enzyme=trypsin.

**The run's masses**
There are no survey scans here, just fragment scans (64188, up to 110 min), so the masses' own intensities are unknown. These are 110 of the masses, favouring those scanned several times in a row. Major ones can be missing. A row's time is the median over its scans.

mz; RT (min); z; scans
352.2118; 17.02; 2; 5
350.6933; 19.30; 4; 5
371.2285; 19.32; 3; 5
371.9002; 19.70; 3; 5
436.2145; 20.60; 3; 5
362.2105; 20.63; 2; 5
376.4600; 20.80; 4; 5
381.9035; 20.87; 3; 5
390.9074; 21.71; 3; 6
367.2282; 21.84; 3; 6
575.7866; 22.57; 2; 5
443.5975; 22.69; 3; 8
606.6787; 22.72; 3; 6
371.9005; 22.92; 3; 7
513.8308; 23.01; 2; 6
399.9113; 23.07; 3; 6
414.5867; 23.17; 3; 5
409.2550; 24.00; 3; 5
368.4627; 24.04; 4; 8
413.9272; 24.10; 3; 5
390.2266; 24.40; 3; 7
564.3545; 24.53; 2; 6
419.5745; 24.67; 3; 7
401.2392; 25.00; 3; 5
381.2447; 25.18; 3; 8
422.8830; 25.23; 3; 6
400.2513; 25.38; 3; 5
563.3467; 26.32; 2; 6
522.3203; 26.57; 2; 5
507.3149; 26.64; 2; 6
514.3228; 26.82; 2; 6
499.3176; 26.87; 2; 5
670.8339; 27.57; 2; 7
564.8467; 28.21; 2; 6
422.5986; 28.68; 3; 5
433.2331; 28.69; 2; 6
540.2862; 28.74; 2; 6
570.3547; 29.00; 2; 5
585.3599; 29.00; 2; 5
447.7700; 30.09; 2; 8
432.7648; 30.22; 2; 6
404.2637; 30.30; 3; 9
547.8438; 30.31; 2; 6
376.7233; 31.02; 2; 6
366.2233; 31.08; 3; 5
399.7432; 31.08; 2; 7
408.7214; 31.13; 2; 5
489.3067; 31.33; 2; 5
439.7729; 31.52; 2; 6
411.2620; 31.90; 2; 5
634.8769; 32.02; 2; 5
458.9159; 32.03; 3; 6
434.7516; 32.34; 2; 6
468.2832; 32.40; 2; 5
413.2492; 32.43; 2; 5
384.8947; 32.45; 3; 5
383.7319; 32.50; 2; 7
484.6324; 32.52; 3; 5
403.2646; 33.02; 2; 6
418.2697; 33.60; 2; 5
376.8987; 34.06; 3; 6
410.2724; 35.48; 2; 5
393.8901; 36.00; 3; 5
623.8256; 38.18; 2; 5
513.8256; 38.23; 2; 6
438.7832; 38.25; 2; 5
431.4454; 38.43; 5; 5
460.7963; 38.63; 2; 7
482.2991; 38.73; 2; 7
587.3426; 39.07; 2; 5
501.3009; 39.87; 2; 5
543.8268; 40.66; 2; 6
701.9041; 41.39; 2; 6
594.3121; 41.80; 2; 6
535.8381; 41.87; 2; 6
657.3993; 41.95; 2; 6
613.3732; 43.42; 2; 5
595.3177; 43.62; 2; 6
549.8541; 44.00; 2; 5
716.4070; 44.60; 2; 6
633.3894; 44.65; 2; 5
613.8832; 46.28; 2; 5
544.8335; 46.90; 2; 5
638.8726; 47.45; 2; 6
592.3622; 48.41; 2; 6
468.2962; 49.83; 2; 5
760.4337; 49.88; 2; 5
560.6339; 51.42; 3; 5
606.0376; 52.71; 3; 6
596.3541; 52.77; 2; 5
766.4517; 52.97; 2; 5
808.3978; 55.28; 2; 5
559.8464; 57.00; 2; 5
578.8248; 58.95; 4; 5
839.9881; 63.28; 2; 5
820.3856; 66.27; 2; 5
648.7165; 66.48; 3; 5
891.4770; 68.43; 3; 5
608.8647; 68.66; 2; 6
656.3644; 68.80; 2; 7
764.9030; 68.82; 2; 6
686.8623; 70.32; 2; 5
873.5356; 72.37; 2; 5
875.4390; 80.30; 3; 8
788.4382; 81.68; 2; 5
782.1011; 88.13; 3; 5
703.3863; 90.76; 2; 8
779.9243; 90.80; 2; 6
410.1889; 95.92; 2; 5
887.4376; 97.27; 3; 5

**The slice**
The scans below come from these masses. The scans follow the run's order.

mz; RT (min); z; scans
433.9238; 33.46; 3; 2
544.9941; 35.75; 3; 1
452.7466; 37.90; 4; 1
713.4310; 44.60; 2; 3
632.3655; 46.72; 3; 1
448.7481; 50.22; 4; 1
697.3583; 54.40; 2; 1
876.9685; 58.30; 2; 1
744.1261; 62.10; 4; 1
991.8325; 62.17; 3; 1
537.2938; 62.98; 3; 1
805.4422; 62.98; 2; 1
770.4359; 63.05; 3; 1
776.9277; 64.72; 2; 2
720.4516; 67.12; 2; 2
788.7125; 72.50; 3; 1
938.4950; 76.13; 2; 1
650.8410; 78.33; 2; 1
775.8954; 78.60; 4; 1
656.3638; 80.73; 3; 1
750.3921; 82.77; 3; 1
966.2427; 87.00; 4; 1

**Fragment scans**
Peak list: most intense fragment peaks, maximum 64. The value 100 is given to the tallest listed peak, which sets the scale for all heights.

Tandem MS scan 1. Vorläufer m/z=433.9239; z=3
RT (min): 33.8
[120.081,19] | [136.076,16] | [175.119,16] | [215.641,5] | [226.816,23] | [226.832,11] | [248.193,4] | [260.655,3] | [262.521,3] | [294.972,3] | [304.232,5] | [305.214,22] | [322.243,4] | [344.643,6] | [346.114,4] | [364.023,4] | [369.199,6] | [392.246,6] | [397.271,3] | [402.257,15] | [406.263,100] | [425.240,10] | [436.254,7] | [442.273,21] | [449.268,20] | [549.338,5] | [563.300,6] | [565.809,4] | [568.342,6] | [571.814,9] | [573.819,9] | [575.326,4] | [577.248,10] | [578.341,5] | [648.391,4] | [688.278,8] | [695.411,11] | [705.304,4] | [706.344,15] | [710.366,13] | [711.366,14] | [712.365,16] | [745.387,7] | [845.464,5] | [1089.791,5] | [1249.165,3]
Suggested sequence: not identified

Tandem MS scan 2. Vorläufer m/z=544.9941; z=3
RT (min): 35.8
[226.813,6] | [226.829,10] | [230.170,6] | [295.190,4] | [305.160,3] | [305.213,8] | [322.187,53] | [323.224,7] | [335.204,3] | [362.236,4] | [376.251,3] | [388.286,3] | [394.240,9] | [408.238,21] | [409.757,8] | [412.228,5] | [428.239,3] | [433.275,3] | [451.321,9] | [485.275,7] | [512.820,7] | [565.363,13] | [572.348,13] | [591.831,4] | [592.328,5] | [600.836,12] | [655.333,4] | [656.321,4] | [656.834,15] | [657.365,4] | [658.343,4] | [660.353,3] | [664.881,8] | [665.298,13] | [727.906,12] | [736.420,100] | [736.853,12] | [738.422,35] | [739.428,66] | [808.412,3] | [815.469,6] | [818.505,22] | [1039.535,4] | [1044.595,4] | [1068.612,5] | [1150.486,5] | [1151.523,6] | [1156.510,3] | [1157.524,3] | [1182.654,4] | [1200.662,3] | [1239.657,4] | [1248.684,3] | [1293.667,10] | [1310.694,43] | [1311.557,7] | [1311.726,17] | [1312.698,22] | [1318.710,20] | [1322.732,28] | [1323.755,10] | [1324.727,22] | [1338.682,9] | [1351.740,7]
Suggested sequence: [+304.2071]-GARPEPGVNK[+304.2071] (prob. 0.99)
Matched peaks:
295.190 → b3++
305.213 → cleaved tag
335.204 → b4-NH3++
362.236 → b1
408.238 → b5++
409.757 → y5++
433.275 → b2
451.321 → y1
485.275 → b7++
565.363 → y2
572.348 → b3-NH3
591.831 → b9++
592.328 → b9++ isotope
815.469 → b5
818.505 → y5
1044.595 → y7
1068.612 → b8
1182.654 → b9

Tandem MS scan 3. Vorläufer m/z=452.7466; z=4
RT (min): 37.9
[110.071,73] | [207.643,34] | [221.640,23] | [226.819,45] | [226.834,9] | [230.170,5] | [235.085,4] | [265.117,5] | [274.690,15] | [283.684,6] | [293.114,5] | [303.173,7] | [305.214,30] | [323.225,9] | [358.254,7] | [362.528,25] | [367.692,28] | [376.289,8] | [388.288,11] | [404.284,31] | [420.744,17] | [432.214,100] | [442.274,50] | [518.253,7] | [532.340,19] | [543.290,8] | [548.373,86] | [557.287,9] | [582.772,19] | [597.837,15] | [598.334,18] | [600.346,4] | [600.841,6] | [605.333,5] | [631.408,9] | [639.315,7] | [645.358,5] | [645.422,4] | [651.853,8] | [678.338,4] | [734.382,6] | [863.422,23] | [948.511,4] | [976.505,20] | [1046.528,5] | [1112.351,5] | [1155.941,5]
Suggested sequence: [+304.2071]-HYEEIHM[+15.9949]PK[+304.2071] (prob. 0.98)
Matched peaks:
110.071 → immonium H
221.640 → b1++
265.117 → YE-CO internal
274.690 → y2++
293.114 → YE internal
303.173 → b2++
305.214 → cleaved tag
367.692 → b3++
432.214 → b4++
442.274 → b1
548.373 → y2
557.287 → b6++
605.333 → b2
631.408 → y3-CH4SO
734.382 → b3
863.422 → b4
948.511 → a5
976.505 → b5

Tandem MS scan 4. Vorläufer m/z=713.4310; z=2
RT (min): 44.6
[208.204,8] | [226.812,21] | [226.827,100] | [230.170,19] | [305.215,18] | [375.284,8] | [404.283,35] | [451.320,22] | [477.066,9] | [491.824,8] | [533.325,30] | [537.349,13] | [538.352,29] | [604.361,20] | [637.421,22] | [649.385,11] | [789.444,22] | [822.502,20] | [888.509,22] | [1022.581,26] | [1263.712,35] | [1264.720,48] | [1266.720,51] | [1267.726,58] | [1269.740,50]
Suggested sequence: [+304.2071]-VEAGQVSK[+304.2071] (prob. 0.99)
Matched peaks:
305.215 → cleaved tag
404.283 → b1
451.320 → y1
533.325 → b2
538.352 → y2
604.361 → b3
637.421 → y3
789.444 → b5
822.502 → y5
888.509 → b6
1022.581 → y7

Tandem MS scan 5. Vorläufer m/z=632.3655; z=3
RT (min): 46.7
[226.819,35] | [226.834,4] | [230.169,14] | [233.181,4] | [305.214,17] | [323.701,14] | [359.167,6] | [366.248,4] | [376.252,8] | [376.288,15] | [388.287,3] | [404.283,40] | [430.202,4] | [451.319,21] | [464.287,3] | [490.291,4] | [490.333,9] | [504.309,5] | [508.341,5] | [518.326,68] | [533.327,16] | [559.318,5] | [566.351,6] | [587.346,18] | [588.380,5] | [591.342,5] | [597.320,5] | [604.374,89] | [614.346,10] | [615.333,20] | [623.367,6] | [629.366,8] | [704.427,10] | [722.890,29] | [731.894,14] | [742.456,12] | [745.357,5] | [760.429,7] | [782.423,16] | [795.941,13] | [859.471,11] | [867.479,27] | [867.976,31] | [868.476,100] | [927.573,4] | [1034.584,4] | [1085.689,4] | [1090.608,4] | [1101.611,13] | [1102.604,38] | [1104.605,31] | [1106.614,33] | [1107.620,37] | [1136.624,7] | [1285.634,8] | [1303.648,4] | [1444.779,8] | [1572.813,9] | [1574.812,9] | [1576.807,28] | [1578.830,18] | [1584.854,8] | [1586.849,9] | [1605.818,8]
Suggested sequence: [+304.2071]-AGGRLPASVSEDK[+304.2071] (prob. 0.90)
Matched peaks:
305.214 → cleaved tag
323.701 → b4++
376.252 → b1
451.319 → y1
464.287 → b7++
490.291 → b3
566.351 → y2
629.366 → b4-NH3
722.890 → b12++
742.456 → b5-NH3
760.429 → y12++
782.423 → y4
927.573 → b7
1136.624 → y8
1444.779 → b12

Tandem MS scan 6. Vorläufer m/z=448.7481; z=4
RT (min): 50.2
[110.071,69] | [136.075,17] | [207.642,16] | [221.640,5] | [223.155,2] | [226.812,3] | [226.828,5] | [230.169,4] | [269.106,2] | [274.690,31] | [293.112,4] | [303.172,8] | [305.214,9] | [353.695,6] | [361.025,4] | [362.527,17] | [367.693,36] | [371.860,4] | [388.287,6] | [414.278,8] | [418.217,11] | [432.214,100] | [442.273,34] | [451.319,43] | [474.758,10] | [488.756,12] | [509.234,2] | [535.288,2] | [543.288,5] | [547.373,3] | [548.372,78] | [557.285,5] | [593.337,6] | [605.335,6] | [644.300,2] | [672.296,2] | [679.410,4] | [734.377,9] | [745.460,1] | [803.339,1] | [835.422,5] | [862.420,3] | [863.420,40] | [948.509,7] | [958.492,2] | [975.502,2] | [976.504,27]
Compared with scan 3, this peptide measures about 15.99 Da lighter. Shared peaks include that scan's b3, b3++, b4, b4++, b5, b6++, y2 and y2++.
Suggested sequence: [+304.2071]-HYEEIHMPK[+304.2071] (prob. 0.99)
Matched peaks:
110.071 → immonium H
136.075 → immonium Y
221.640 → b1++
269.106 → HM internal
274.690 → y2++
293.112 → YE internal
303.172 → b2++
305.214 → cleaved tag
367.693 → b3++
371.860 → b6+++
414.278 → a1
432.214 → b4++
442.273 → b1
451.319 → y1
488.756 → b5++
509.234 → EEIH internal
548.372 → y2
557.285 → b6++
605.335 → b2
679.410 → y3
734.377 → b3
835.422 → a4
863.420 → b4
948.509 → a5
958.492 → b5-H2O
976.504 → b5

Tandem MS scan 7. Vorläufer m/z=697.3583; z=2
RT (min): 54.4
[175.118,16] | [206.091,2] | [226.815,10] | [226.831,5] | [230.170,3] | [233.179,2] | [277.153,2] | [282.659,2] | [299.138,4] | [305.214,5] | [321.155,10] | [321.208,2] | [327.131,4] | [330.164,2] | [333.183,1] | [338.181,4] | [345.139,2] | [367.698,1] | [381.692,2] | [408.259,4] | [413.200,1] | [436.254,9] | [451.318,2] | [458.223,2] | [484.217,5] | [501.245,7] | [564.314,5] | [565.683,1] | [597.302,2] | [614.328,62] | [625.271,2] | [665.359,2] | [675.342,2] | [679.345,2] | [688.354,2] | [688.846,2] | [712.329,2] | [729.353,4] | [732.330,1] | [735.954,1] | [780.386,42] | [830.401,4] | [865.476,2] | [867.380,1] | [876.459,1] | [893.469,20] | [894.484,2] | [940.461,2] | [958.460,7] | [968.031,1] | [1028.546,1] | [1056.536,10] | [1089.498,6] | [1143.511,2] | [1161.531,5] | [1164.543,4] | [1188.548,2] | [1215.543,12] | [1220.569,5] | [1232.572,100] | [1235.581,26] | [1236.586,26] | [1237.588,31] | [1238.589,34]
Suggested sequence: [+304.2071]-MQTDIYYR (prob. 0.99)
Matched peaks:
175.118 → y1
277.153 → IY internal
299.138 → YY-CO internal
305.214 → cleaved tag
321.155 → y2-NH3
327.131 → YY internal
330.164 → TDI internal
338.181 → y2
345.139 → QTD internal
408.259 → a1
436.254 → b1
458.223 → QTDI internal
484.217 → y3-NH3
501.245 → y3
564.314 → b2
597.302 → y4-NH3
614.328 → y4
665.359 → b3
688.354 → precursor-H2O++
688.846 → precursor-NH3++
712.329 → y5-NH3
729.353 → y5
780.386 → b4
830.401 → y6
865.476 → a5
893.469 → b5
958.460 → y7
1056.536 → b6

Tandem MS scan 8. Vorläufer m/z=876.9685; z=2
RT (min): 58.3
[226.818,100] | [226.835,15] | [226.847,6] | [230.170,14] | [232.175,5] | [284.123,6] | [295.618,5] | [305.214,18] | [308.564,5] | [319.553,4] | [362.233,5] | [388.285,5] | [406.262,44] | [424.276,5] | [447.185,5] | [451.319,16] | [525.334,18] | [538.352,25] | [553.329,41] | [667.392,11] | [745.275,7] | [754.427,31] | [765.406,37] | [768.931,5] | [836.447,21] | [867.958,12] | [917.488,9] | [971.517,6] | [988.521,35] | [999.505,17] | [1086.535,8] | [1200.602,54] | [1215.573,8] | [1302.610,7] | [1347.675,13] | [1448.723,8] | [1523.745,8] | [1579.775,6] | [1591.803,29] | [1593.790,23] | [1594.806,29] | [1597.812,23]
Suggested sequence: [+304.2071]-TFPDAYSESK[+304.2071] (prob. 0.99)
Matched peaks:
284.123 → PDA internal
305.214 → cleaved tag
406.262 → b1
447.185 → PDAY internal
451.319 → y1
525.334 → a2
538.352 → y2
553.329 → b2
667.392 → y3
754.427 → y4
765.406 → b4
836.447 → b5
867.958 → precursor-H2O++
917.488 → y5
971.517 → a6
988.521 → y6
999.505 → b6
1086.535 → b7
1200.602 → y8
1215.573 → b8
1302.610 → b9
1347.675 → y9

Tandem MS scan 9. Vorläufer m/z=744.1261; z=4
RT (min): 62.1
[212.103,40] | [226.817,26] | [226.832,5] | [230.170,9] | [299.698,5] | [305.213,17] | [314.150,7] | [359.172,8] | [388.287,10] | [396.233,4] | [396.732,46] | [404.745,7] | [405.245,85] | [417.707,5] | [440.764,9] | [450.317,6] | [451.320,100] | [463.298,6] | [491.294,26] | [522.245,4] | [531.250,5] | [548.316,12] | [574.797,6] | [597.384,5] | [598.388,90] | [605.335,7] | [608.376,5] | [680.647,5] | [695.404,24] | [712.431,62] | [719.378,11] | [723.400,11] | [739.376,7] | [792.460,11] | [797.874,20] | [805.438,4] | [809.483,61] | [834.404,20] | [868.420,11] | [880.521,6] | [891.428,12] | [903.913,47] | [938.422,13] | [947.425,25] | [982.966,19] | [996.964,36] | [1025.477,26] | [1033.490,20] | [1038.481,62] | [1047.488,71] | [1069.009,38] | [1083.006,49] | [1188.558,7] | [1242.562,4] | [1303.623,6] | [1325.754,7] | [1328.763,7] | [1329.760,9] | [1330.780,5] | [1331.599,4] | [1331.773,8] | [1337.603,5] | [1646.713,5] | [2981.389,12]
Suggested sequence: [+304.2071]-WGGNDGSTEETRPDSVTAPNFK[+304.2071] (prob. 0.99)
Matched peaks:
212.103 → PN internal
299.698 → y2++
305.213 → cleaved tag
359.172 → PNF internal
396.732 → y4-NH3++
405.245 → y4++
440.764 → y5++
451.320 → y1
463.298 → a1
491.294 → b1
548.316 → b2
598.388 → y2
605.335 → b3
695.404 → y3-NH3
712.431 → y3
719.378 → b4
792.460 → y4-NH3
797.874 → b12++
809.483 → y4
834.404 → b5
880.521 → y5
891.428 → b6
903.913 → b14++
938.422 → b15-H2O++
947.425 → b15++
996.964 → b16++
1038.481 → b17-H2O++
1047.488 → b17++
1083.006 → b18++
1188.558 → b20++
1337.603 → b10

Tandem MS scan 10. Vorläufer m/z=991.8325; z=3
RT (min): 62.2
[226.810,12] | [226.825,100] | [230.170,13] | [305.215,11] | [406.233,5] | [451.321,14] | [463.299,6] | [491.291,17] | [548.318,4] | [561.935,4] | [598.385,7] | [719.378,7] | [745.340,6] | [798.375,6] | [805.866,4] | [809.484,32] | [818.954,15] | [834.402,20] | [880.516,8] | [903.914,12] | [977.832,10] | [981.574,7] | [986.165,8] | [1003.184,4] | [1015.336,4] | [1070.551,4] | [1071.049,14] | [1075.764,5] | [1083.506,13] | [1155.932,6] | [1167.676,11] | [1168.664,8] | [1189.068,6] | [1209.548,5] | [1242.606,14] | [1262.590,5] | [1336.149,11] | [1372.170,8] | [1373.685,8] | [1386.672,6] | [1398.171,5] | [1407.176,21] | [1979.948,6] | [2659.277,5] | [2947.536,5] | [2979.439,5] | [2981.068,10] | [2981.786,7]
Same neutral mass as scan 9, at another charge and at about the same time. Recurring here: scan 9's b2, b4, b5, b14++, y1, y2, y4 and y5.
Suggested sequence: [+304.2071]-WGGNDGSTEETRPDSVTAPNFK[+304.2071] (prob. 0.99)
Matched peaks:
305.215 → cleaved tag
451.321 → y1
463.299 → a1
491.291 → b1
548.318 → b2
598.385 → y2
719.378 → b4
809.484 → y4
818.954 → y12++
834.402 → b5
880.516 → y5
903.914 → b14++
981.574 → y6
986.165 → precursor-NH3+++
1070.551 → y17++
1167.676 → y8

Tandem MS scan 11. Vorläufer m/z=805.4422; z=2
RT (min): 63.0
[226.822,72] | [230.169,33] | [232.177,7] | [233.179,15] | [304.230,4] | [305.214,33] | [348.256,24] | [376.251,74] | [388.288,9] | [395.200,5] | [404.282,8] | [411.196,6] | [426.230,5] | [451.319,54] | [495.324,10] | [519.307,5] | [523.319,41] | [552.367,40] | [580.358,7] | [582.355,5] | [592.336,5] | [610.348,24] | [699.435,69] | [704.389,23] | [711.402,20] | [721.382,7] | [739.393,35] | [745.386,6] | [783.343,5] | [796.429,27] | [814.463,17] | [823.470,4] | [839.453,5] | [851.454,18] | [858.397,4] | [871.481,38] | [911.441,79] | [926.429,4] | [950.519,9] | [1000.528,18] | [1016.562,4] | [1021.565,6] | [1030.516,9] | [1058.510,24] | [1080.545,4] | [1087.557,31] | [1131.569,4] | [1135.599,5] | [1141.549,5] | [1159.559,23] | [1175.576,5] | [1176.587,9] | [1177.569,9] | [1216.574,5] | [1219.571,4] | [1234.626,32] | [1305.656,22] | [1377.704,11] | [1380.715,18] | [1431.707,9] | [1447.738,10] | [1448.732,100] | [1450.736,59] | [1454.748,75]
Suggested sequence: [+304.2071]-AFSEGDFTK[+304.2071] (prob. 0.99)
Matched peaks:
305.214 → cleaved tag
348.256 → a1
376.251 → b1
451.319 → y1
495.324 → a2
523.319 → b2
552.367 → y2
582.355 → a3
592.336 → b3-H2O
610.348 → b3
699.435 → y3
711.402 → a4
721.382 → b4-H2O
739.393 → b4
814.463 → y4
871.481 → y5
911.441 → b6
1000.528 → y6
1030.516 → a7
1058.510 → b7
1087.557 → y7
1131.569 → a8
1141.549 → b8-H2O
1159.559 → b8
1234.626 → y8
Looks chimeric with: [+304.2071]-VDGQFVANPTPQQM[+15.9949]EK[+304.2071] (3+, m/z 805.09): b2 519.307, y2 580.358, b4 704.389, b5 851.454, b6 950.519, b7 1021.565, b8 1135.599

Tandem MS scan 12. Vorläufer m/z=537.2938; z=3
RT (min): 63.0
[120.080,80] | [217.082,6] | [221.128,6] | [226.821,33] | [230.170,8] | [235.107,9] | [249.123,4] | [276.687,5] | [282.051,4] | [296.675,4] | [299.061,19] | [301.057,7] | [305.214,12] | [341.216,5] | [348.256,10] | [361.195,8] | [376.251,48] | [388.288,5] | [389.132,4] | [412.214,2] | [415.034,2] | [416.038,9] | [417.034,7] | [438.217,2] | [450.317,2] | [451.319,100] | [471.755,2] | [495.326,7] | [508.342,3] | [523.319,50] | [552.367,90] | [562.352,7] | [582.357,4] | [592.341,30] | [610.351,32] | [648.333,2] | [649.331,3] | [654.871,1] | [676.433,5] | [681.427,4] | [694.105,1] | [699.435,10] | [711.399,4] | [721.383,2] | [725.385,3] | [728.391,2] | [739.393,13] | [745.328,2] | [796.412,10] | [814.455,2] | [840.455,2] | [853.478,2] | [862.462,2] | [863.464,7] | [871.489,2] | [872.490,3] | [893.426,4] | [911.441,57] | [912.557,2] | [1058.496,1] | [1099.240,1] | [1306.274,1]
Same neutral mass as scan 11, at another charge and at about the same time. The peaks in common include that scan's b3, b4, b6, y1, y2, y3, y4 and y5.
Suggested sequence: [+304.2071]-AFSEGDFTK[+304.2071] (prob. 0.99)
Matched peaks:
120.080 → immonium F
217.082 → SE internal
221.128 → FT-CO internal
235.107 → FS internal
249.123 → FT internal
276.687 → y2++
305.214 → cleaved tag
341.216 → y3-H2O++
348.256 → a1
376.251 → b1
389.132 → SEGD internal
412.214 → y8+++
451.319 → y1
495.326 → a2
523.319 → b2
552.367 → y2
582.357 → a3
592.341 → b3-H2O
610.351 → b3
681.427 → y3-H2O
699.435 → y3
711.399 → a4
721.383 → b4-H2O
739.393 → b4
796.412 → b5
814.455 → y4
853.478 → y5-H2O
871.489 → y5
893.426 → b6-H2O
911.441 → b6

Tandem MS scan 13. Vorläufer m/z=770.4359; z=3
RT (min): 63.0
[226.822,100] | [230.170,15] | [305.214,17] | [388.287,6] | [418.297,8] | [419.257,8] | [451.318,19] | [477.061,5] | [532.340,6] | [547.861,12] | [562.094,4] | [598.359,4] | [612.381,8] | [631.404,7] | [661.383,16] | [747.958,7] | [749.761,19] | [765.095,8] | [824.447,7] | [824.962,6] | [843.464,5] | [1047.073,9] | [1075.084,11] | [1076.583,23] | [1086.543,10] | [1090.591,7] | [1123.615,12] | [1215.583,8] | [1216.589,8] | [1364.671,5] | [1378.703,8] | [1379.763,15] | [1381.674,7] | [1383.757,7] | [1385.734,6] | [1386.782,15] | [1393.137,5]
Suggested sequence: [+304.2071]-NLEYFDEPNK[+304.2071]K[+304.2071] (prob. 0.99)
Matched peaks:
305.214 → cleaved tag
419.257 → b1
451.318 → y1
532.340 → b2
547.861 → y4++
612.381 → y5++
661.383 → b3
824.447 → b4
824.962 → y8++
1086.543 → b6
1215.583 → b7
1216.589 → b7 isotope

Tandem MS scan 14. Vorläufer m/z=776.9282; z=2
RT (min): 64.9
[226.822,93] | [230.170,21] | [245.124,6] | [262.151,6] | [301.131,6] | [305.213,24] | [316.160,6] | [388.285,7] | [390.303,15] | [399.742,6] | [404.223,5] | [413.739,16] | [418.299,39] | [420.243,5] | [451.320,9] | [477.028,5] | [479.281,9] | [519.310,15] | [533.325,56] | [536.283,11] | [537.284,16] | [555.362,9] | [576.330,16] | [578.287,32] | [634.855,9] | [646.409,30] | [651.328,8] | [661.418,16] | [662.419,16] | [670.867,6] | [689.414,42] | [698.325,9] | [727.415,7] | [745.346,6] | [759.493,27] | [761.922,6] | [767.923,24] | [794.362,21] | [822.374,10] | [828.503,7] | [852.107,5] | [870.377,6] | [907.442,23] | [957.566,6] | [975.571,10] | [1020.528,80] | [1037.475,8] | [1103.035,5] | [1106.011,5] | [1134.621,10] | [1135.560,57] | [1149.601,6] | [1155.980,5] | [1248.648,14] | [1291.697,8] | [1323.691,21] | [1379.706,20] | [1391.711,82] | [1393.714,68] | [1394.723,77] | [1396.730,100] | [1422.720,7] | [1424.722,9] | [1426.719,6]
Suggested sequence: [+304.2071]-LDIISESSAASR (prob. 0.99)
Matched peaks:
245.124 → y2-NH3
262.151 → y2
305.213 → cleaved tag
316.160 → y3-NH3
390.303 → a1
404.223 → y4
418.299 → b1
533.325 → b2
578.287 → y6
646.409 → b3
759.493 → b4
767.923 → precursor-H2O++
794.362 → y8
828.503 → b5-H2O
907.442 → y9
957.566 → b6-H2O
975.571 → b6
1020.528 → y10
1135.560 → y11
1291.697 → b10

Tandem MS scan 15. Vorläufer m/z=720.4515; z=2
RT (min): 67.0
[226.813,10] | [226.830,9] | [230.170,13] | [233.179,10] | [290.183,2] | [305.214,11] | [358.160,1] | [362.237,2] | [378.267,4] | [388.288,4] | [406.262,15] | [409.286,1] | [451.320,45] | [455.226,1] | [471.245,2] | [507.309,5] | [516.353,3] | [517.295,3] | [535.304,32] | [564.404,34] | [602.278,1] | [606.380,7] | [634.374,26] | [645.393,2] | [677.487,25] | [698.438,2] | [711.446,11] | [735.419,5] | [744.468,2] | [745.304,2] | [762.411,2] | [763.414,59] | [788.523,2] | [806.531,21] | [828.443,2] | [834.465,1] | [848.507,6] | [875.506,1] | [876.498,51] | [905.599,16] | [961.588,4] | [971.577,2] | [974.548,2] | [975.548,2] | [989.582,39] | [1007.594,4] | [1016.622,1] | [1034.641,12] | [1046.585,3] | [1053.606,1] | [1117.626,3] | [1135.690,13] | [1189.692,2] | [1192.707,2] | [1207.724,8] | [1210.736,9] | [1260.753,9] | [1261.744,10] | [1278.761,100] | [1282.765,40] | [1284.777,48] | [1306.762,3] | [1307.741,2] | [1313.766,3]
Suggested sequence: [+304.2071]-TEVELLK[+304.2071] (prob. 0.99)
Matched peaks:
305.214 → cleaved tag
358.160 → EVE internal
378.267 → a1
406.262 → b1
451.320 → y1
471.245 → EVEL internal
507.309 → a2
517.295 → b2-H2O
535.304 → b2
564.404 → y2
606.380 → a3
634.374 → b3
677.487 → y3
711.446 → precursor-H2O++
735.419 → a4
763.414 → b4
788.523 → y4-H2O
806.531 → y4
848.507 → a5
876.498 → b5
905.599 → y5
961.588 → a6
971.577 → b6-H2O
989.582 → b6
1016.622 → y6-H2O
1034.641 → y6

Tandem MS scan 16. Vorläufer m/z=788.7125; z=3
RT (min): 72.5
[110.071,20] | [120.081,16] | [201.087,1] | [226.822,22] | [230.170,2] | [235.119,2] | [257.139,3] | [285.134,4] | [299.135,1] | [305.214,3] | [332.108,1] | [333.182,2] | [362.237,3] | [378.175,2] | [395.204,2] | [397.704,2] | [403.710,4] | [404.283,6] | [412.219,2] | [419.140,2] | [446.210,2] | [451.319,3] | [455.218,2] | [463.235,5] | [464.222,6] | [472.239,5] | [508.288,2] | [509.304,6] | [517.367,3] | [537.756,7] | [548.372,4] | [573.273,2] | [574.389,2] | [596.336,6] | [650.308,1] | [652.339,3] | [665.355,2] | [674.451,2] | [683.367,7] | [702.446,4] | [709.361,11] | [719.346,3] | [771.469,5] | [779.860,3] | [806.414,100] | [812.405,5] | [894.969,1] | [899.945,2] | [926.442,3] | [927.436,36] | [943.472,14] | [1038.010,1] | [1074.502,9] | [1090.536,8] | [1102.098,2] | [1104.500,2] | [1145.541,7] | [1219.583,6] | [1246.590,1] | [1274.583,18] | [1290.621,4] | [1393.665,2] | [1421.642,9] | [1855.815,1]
Suggested sequence: [+304.2071]-GFSSEDFAEFHPGGSLGYR (prob. 0.99)
Matched peaks:
110.071 → immonium H
120.081 → immonium F
201.087 → AE internal
235.119 → HP internal
257.139 → FH-CO internal
285.134 → FH internal
299.135 → PGGS internal
305.214 → cleaved tag
332.108 → SED internal
362.237 → b1
378.175 → y3-NH3
395.204 → y3
403.710 → y8++
412.219 → PGGSL internal
419.140 → SSED internal
463.235 → y9-H2O++
472.239 → y9++
508.288 → y4
509.304 → b2
596.336 → b3
652.339 → y6
665.355 → b4-H2O
683.367 → b4
709.361 → y7
719.346 → y13++
779.860 → b11++
806.414 → y8
812.405 → b5
926.442 → y9-NH3
927.436 → b6
943.472 → y9
1074.502 → b7
1090.536 → y10
1145.541 → b8
1219.583 → y11
1246.590 → a9
1274.583 → b9
1290.621 → y12
1393.665 → a10
1421.642 → b10
1855.815 → y17

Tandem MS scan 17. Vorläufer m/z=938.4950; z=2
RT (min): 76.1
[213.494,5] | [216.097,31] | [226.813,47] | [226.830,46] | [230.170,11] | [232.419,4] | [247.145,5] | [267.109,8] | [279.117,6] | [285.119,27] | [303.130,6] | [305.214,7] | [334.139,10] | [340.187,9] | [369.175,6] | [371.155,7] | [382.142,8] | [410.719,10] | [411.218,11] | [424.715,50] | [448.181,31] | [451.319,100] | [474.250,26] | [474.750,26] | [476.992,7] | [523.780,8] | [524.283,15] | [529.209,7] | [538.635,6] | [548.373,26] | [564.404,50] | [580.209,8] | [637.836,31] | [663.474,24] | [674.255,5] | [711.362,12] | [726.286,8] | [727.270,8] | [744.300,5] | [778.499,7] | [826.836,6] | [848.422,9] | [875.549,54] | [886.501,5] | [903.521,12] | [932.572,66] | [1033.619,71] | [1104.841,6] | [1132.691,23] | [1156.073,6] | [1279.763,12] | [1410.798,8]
Suggested sequence: NTSYMFVTGPDVIK[+304.2071] (prob. 0.99)
Matched peaks:
216.097 → b2
247.145 → FV internal
279.117 → MF internal
285.119 → b3-H2O
303.130 → b3
305.214 → cleaved tag
369.175 → GPDV internal
371.155 → TGPD internal
382.142 → SYM internal
448.181 → b4-H2O
451.319 → y1
529.209 → SYMF internal
564.404 → y2
580.209 → b5-NH3
663.474 → y3
726.286 → b6-H2O
727.270 → b6-NH3
744.300 → b6
778.499 → y4
875.549 → y5
932.572 → y6
1033.619 → y7
1132.691 → y8
1279.763 → y9
1410.798 → y10

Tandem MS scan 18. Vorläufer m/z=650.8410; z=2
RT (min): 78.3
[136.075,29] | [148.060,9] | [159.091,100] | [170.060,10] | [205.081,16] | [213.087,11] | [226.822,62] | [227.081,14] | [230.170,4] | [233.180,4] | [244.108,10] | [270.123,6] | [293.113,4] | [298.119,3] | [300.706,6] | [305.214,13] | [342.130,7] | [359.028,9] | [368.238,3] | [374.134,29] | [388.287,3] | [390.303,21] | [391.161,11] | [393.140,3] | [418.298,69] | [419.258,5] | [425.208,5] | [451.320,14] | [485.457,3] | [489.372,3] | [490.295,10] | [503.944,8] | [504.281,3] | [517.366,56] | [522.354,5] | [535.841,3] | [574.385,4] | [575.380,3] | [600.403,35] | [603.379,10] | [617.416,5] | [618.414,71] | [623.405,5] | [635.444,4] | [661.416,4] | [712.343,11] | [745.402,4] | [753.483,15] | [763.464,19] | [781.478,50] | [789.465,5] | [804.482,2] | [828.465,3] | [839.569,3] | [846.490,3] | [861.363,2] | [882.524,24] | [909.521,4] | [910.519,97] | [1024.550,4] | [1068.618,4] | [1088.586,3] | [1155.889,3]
Suggested sequence: [+304.2071]-IVTYEWGE (prob. 0.99)
Matched peaks:
136.075 → immonium Y
148.060 → y1
159.091 → immonium W
205.081 → y2
244.108 → WG internal
293.113 → YE internal
305.214 → cleaved tag
390.303 → a1
391.161 → y3
418.298 → b1
489.372 → a2
517.366 → b2
600.403 → b3-H2O
618.414 → b3
753.483 → a4
763.464 → b4-H2O
781.478 → b4
882.524 → a5
910.519 → b5

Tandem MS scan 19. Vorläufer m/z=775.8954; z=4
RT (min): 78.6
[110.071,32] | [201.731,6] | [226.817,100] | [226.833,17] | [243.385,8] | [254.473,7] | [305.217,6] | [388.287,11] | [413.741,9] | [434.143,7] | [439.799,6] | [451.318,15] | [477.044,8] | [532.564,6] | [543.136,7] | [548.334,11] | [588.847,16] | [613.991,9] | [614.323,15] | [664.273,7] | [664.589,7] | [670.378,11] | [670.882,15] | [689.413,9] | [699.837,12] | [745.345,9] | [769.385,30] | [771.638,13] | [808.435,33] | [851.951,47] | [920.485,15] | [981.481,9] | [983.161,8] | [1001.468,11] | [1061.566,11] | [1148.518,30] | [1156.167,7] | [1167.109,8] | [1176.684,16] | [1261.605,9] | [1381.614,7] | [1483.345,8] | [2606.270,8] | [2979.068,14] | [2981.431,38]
Suggested sequence: [+304.2071]-EMGFYSEIHSFEYPTEEIRK[+304.2071] (prob. 0.90)
Matched peaks:
110.071 → immonium H
451.318 → y1
588.847 → y7++
613.991 → y12+++
614.323 → y12+++ isotope
670.378 → y8++
670.882 → y8++ isotope
699.837 → b9++
769.385 → b4
771.638 → precursor-NH3++++
808.435 → y10++
851.951 → y11++
920.485 → y12++
1001.468 → b6-H2O
1148.518 → b7
1176.684 → y7
1261.605 → b8

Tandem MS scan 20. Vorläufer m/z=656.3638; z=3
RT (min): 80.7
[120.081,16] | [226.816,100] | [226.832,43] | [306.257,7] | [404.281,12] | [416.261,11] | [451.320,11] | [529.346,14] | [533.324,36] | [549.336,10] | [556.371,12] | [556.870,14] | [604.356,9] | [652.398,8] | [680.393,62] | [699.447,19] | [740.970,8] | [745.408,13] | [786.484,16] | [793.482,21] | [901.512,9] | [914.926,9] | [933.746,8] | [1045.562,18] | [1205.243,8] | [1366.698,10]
Suggested sequence: [+304.2071]-VEFIEGSDSGILLQR (prob. 0.99)
Matched peaks:
120.081 → immonium F
404.281 → b1
416.261 → y3
529.346 → y4
533.324 → b2
652.398 → a3
680.393 → b3
699.447 → y6
786.484 → y7
793.482 → b4
901.512 → y8
1045.562 → y10

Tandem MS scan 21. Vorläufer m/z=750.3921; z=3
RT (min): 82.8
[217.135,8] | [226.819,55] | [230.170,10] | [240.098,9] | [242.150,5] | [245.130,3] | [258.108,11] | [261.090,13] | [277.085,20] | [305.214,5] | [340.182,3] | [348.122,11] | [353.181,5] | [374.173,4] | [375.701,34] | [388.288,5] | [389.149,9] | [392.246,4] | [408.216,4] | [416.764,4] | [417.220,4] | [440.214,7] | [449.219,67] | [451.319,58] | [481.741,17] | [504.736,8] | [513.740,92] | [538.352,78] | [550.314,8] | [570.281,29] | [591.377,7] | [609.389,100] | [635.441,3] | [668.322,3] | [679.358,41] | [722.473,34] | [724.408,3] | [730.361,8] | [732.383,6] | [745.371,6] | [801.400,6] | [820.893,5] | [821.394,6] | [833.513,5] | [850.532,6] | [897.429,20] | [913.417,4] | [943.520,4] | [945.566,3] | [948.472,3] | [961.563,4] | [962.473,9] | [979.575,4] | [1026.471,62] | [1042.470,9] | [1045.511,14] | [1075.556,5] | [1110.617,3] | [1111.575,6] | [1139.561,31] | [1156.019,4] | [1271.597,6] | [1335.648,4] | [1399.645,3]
Suggested sequence: [+304.2071]-STGEAM[+15.9949]ELMEQLASK[+304.2071] (prob. 0.99)
Matched peaks:
217.135 → LM-CO internal
240.098 → EQ-H2O internal
242.150 → QL internal
245.130 → LM internal
258.108 → EQ internal
261.090 → ME internal
277.085 → M[+15.9949]E internal
305.214 → cleaved tag
348.122 → EAM[+15.9949] internal
374.173 → ELM internal
389.149 → MEQ internal
392.246 → b1
416.764 → y5-H2O++
451.319 → y1
538.352 → y2
550.314 → b3
591.377 → y3-H2O
609.389 → y3
679.358 → b4
722.473 → y4
732.383 → b5-H2O
833.513 → y5-NH3
850.532 → y5
897.429 → b6
961.563 → y6-H2O
962.473 → b7-CH4SO
979.575 → y6
1026.471 → b7
1075.556 → b8-CH4SO
1110.617 → y7
1139.561 → b8
1335.648 → b10-CH4SO
1399.645 → b10

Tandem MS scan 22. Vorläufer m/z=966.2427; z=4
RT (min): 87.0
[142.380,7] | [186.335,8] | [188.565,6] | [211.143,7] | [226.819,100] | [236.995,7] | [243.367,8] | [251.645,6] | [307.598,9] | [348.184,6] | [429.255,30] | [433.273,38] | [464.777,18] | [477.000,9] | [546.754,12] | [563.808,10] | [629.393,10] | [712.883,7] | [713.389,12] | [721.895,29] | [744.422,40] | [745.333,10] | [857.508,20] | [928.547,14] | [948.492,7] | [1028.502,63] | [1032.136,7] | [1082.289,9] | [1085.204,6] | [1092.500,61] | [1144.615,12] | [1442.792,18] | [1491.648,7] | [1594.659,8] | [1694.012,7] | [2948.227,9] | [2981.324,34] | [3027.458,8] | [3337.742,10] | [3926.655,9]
Suggested sequence: [+304.2071]-QPVDIATDLNAPILGLYGGQDNSIPQESVETM[+15.9949]R (prob. 0.90)
Matched peaks:
433.273 → b1
546.754 → y9++
629.393 → b3
744.422 → b4
857.508 → b5
928.547 → b6
1028.502 → y9-CH4SO
1092.500 → y9
1144.615 → b8
1442.792 → b11

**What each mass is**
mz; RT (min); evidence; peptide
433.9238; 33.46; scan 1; unassigned
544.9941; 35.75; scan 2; [+304.2071]-GARPEPGVNK[+304.2071]
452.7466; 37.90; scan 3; [+304.2071]-HYEEIHM[+15.9949]PK[+304.2071]
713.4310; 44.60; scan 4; [+304.2071]-VEAGQVSK[+304.2071]
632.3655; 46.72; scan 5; [+304.2071]-AGGRLPASVSEDK[+304.2071]
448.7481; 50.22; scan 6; [+304.2071]-HYEEIHMPK[+304.2071]
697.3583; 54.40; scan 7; [+304.2071]-MQTDIYYR
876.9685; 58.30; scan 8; [+304.2071]-TFPDAYSESK[+304.2071]
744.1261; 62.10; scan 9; [+304.2071]-WGGNDGSTEETRPDSVTAPNFK[+304.2071]
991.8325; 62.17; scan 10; [+304.2071]-WGGNDGSTEETRPDSVTAPNFK[+304.2071]
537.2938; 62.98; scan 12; [+304.2071]-AFSEGDFTK[+304.2071]
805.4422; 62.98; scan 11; [+304.2071]-AFSEGDFTK[+304.2071]
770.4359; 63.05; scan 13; [+304.2071]-NLEYFDEPNK[+304.2071]K[+304.2071]
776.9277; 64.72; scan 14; [+304.2071]-LDIISESSAASR
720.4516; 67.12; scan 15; [+304.2071]-TEVELLK[+304.2071]
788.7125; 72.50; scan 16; [+304.2071]-GFSSEDFAEFHPGGSLGYR
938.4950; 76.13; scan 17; NTSYMFVTGPDVIK[+304.2071]
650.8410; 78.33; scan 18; [+304.2071]-IVTYEWGE
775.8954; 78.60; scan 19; [+304.2071]-EMGFYSEIHSFEYPTEEIRK[+304.2071]
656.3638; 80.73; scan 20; [+304.2071]-VEFIEGSDSGILLQR
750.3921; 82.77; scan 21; [+304.2071]-STGEAM[+15.9949]ELMEQLASK[+304.2071]
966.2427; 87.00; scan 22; [+304.2071]-QPVDIATDLNAPILGLYGGQDNSIPQESVETM[+15.9949]R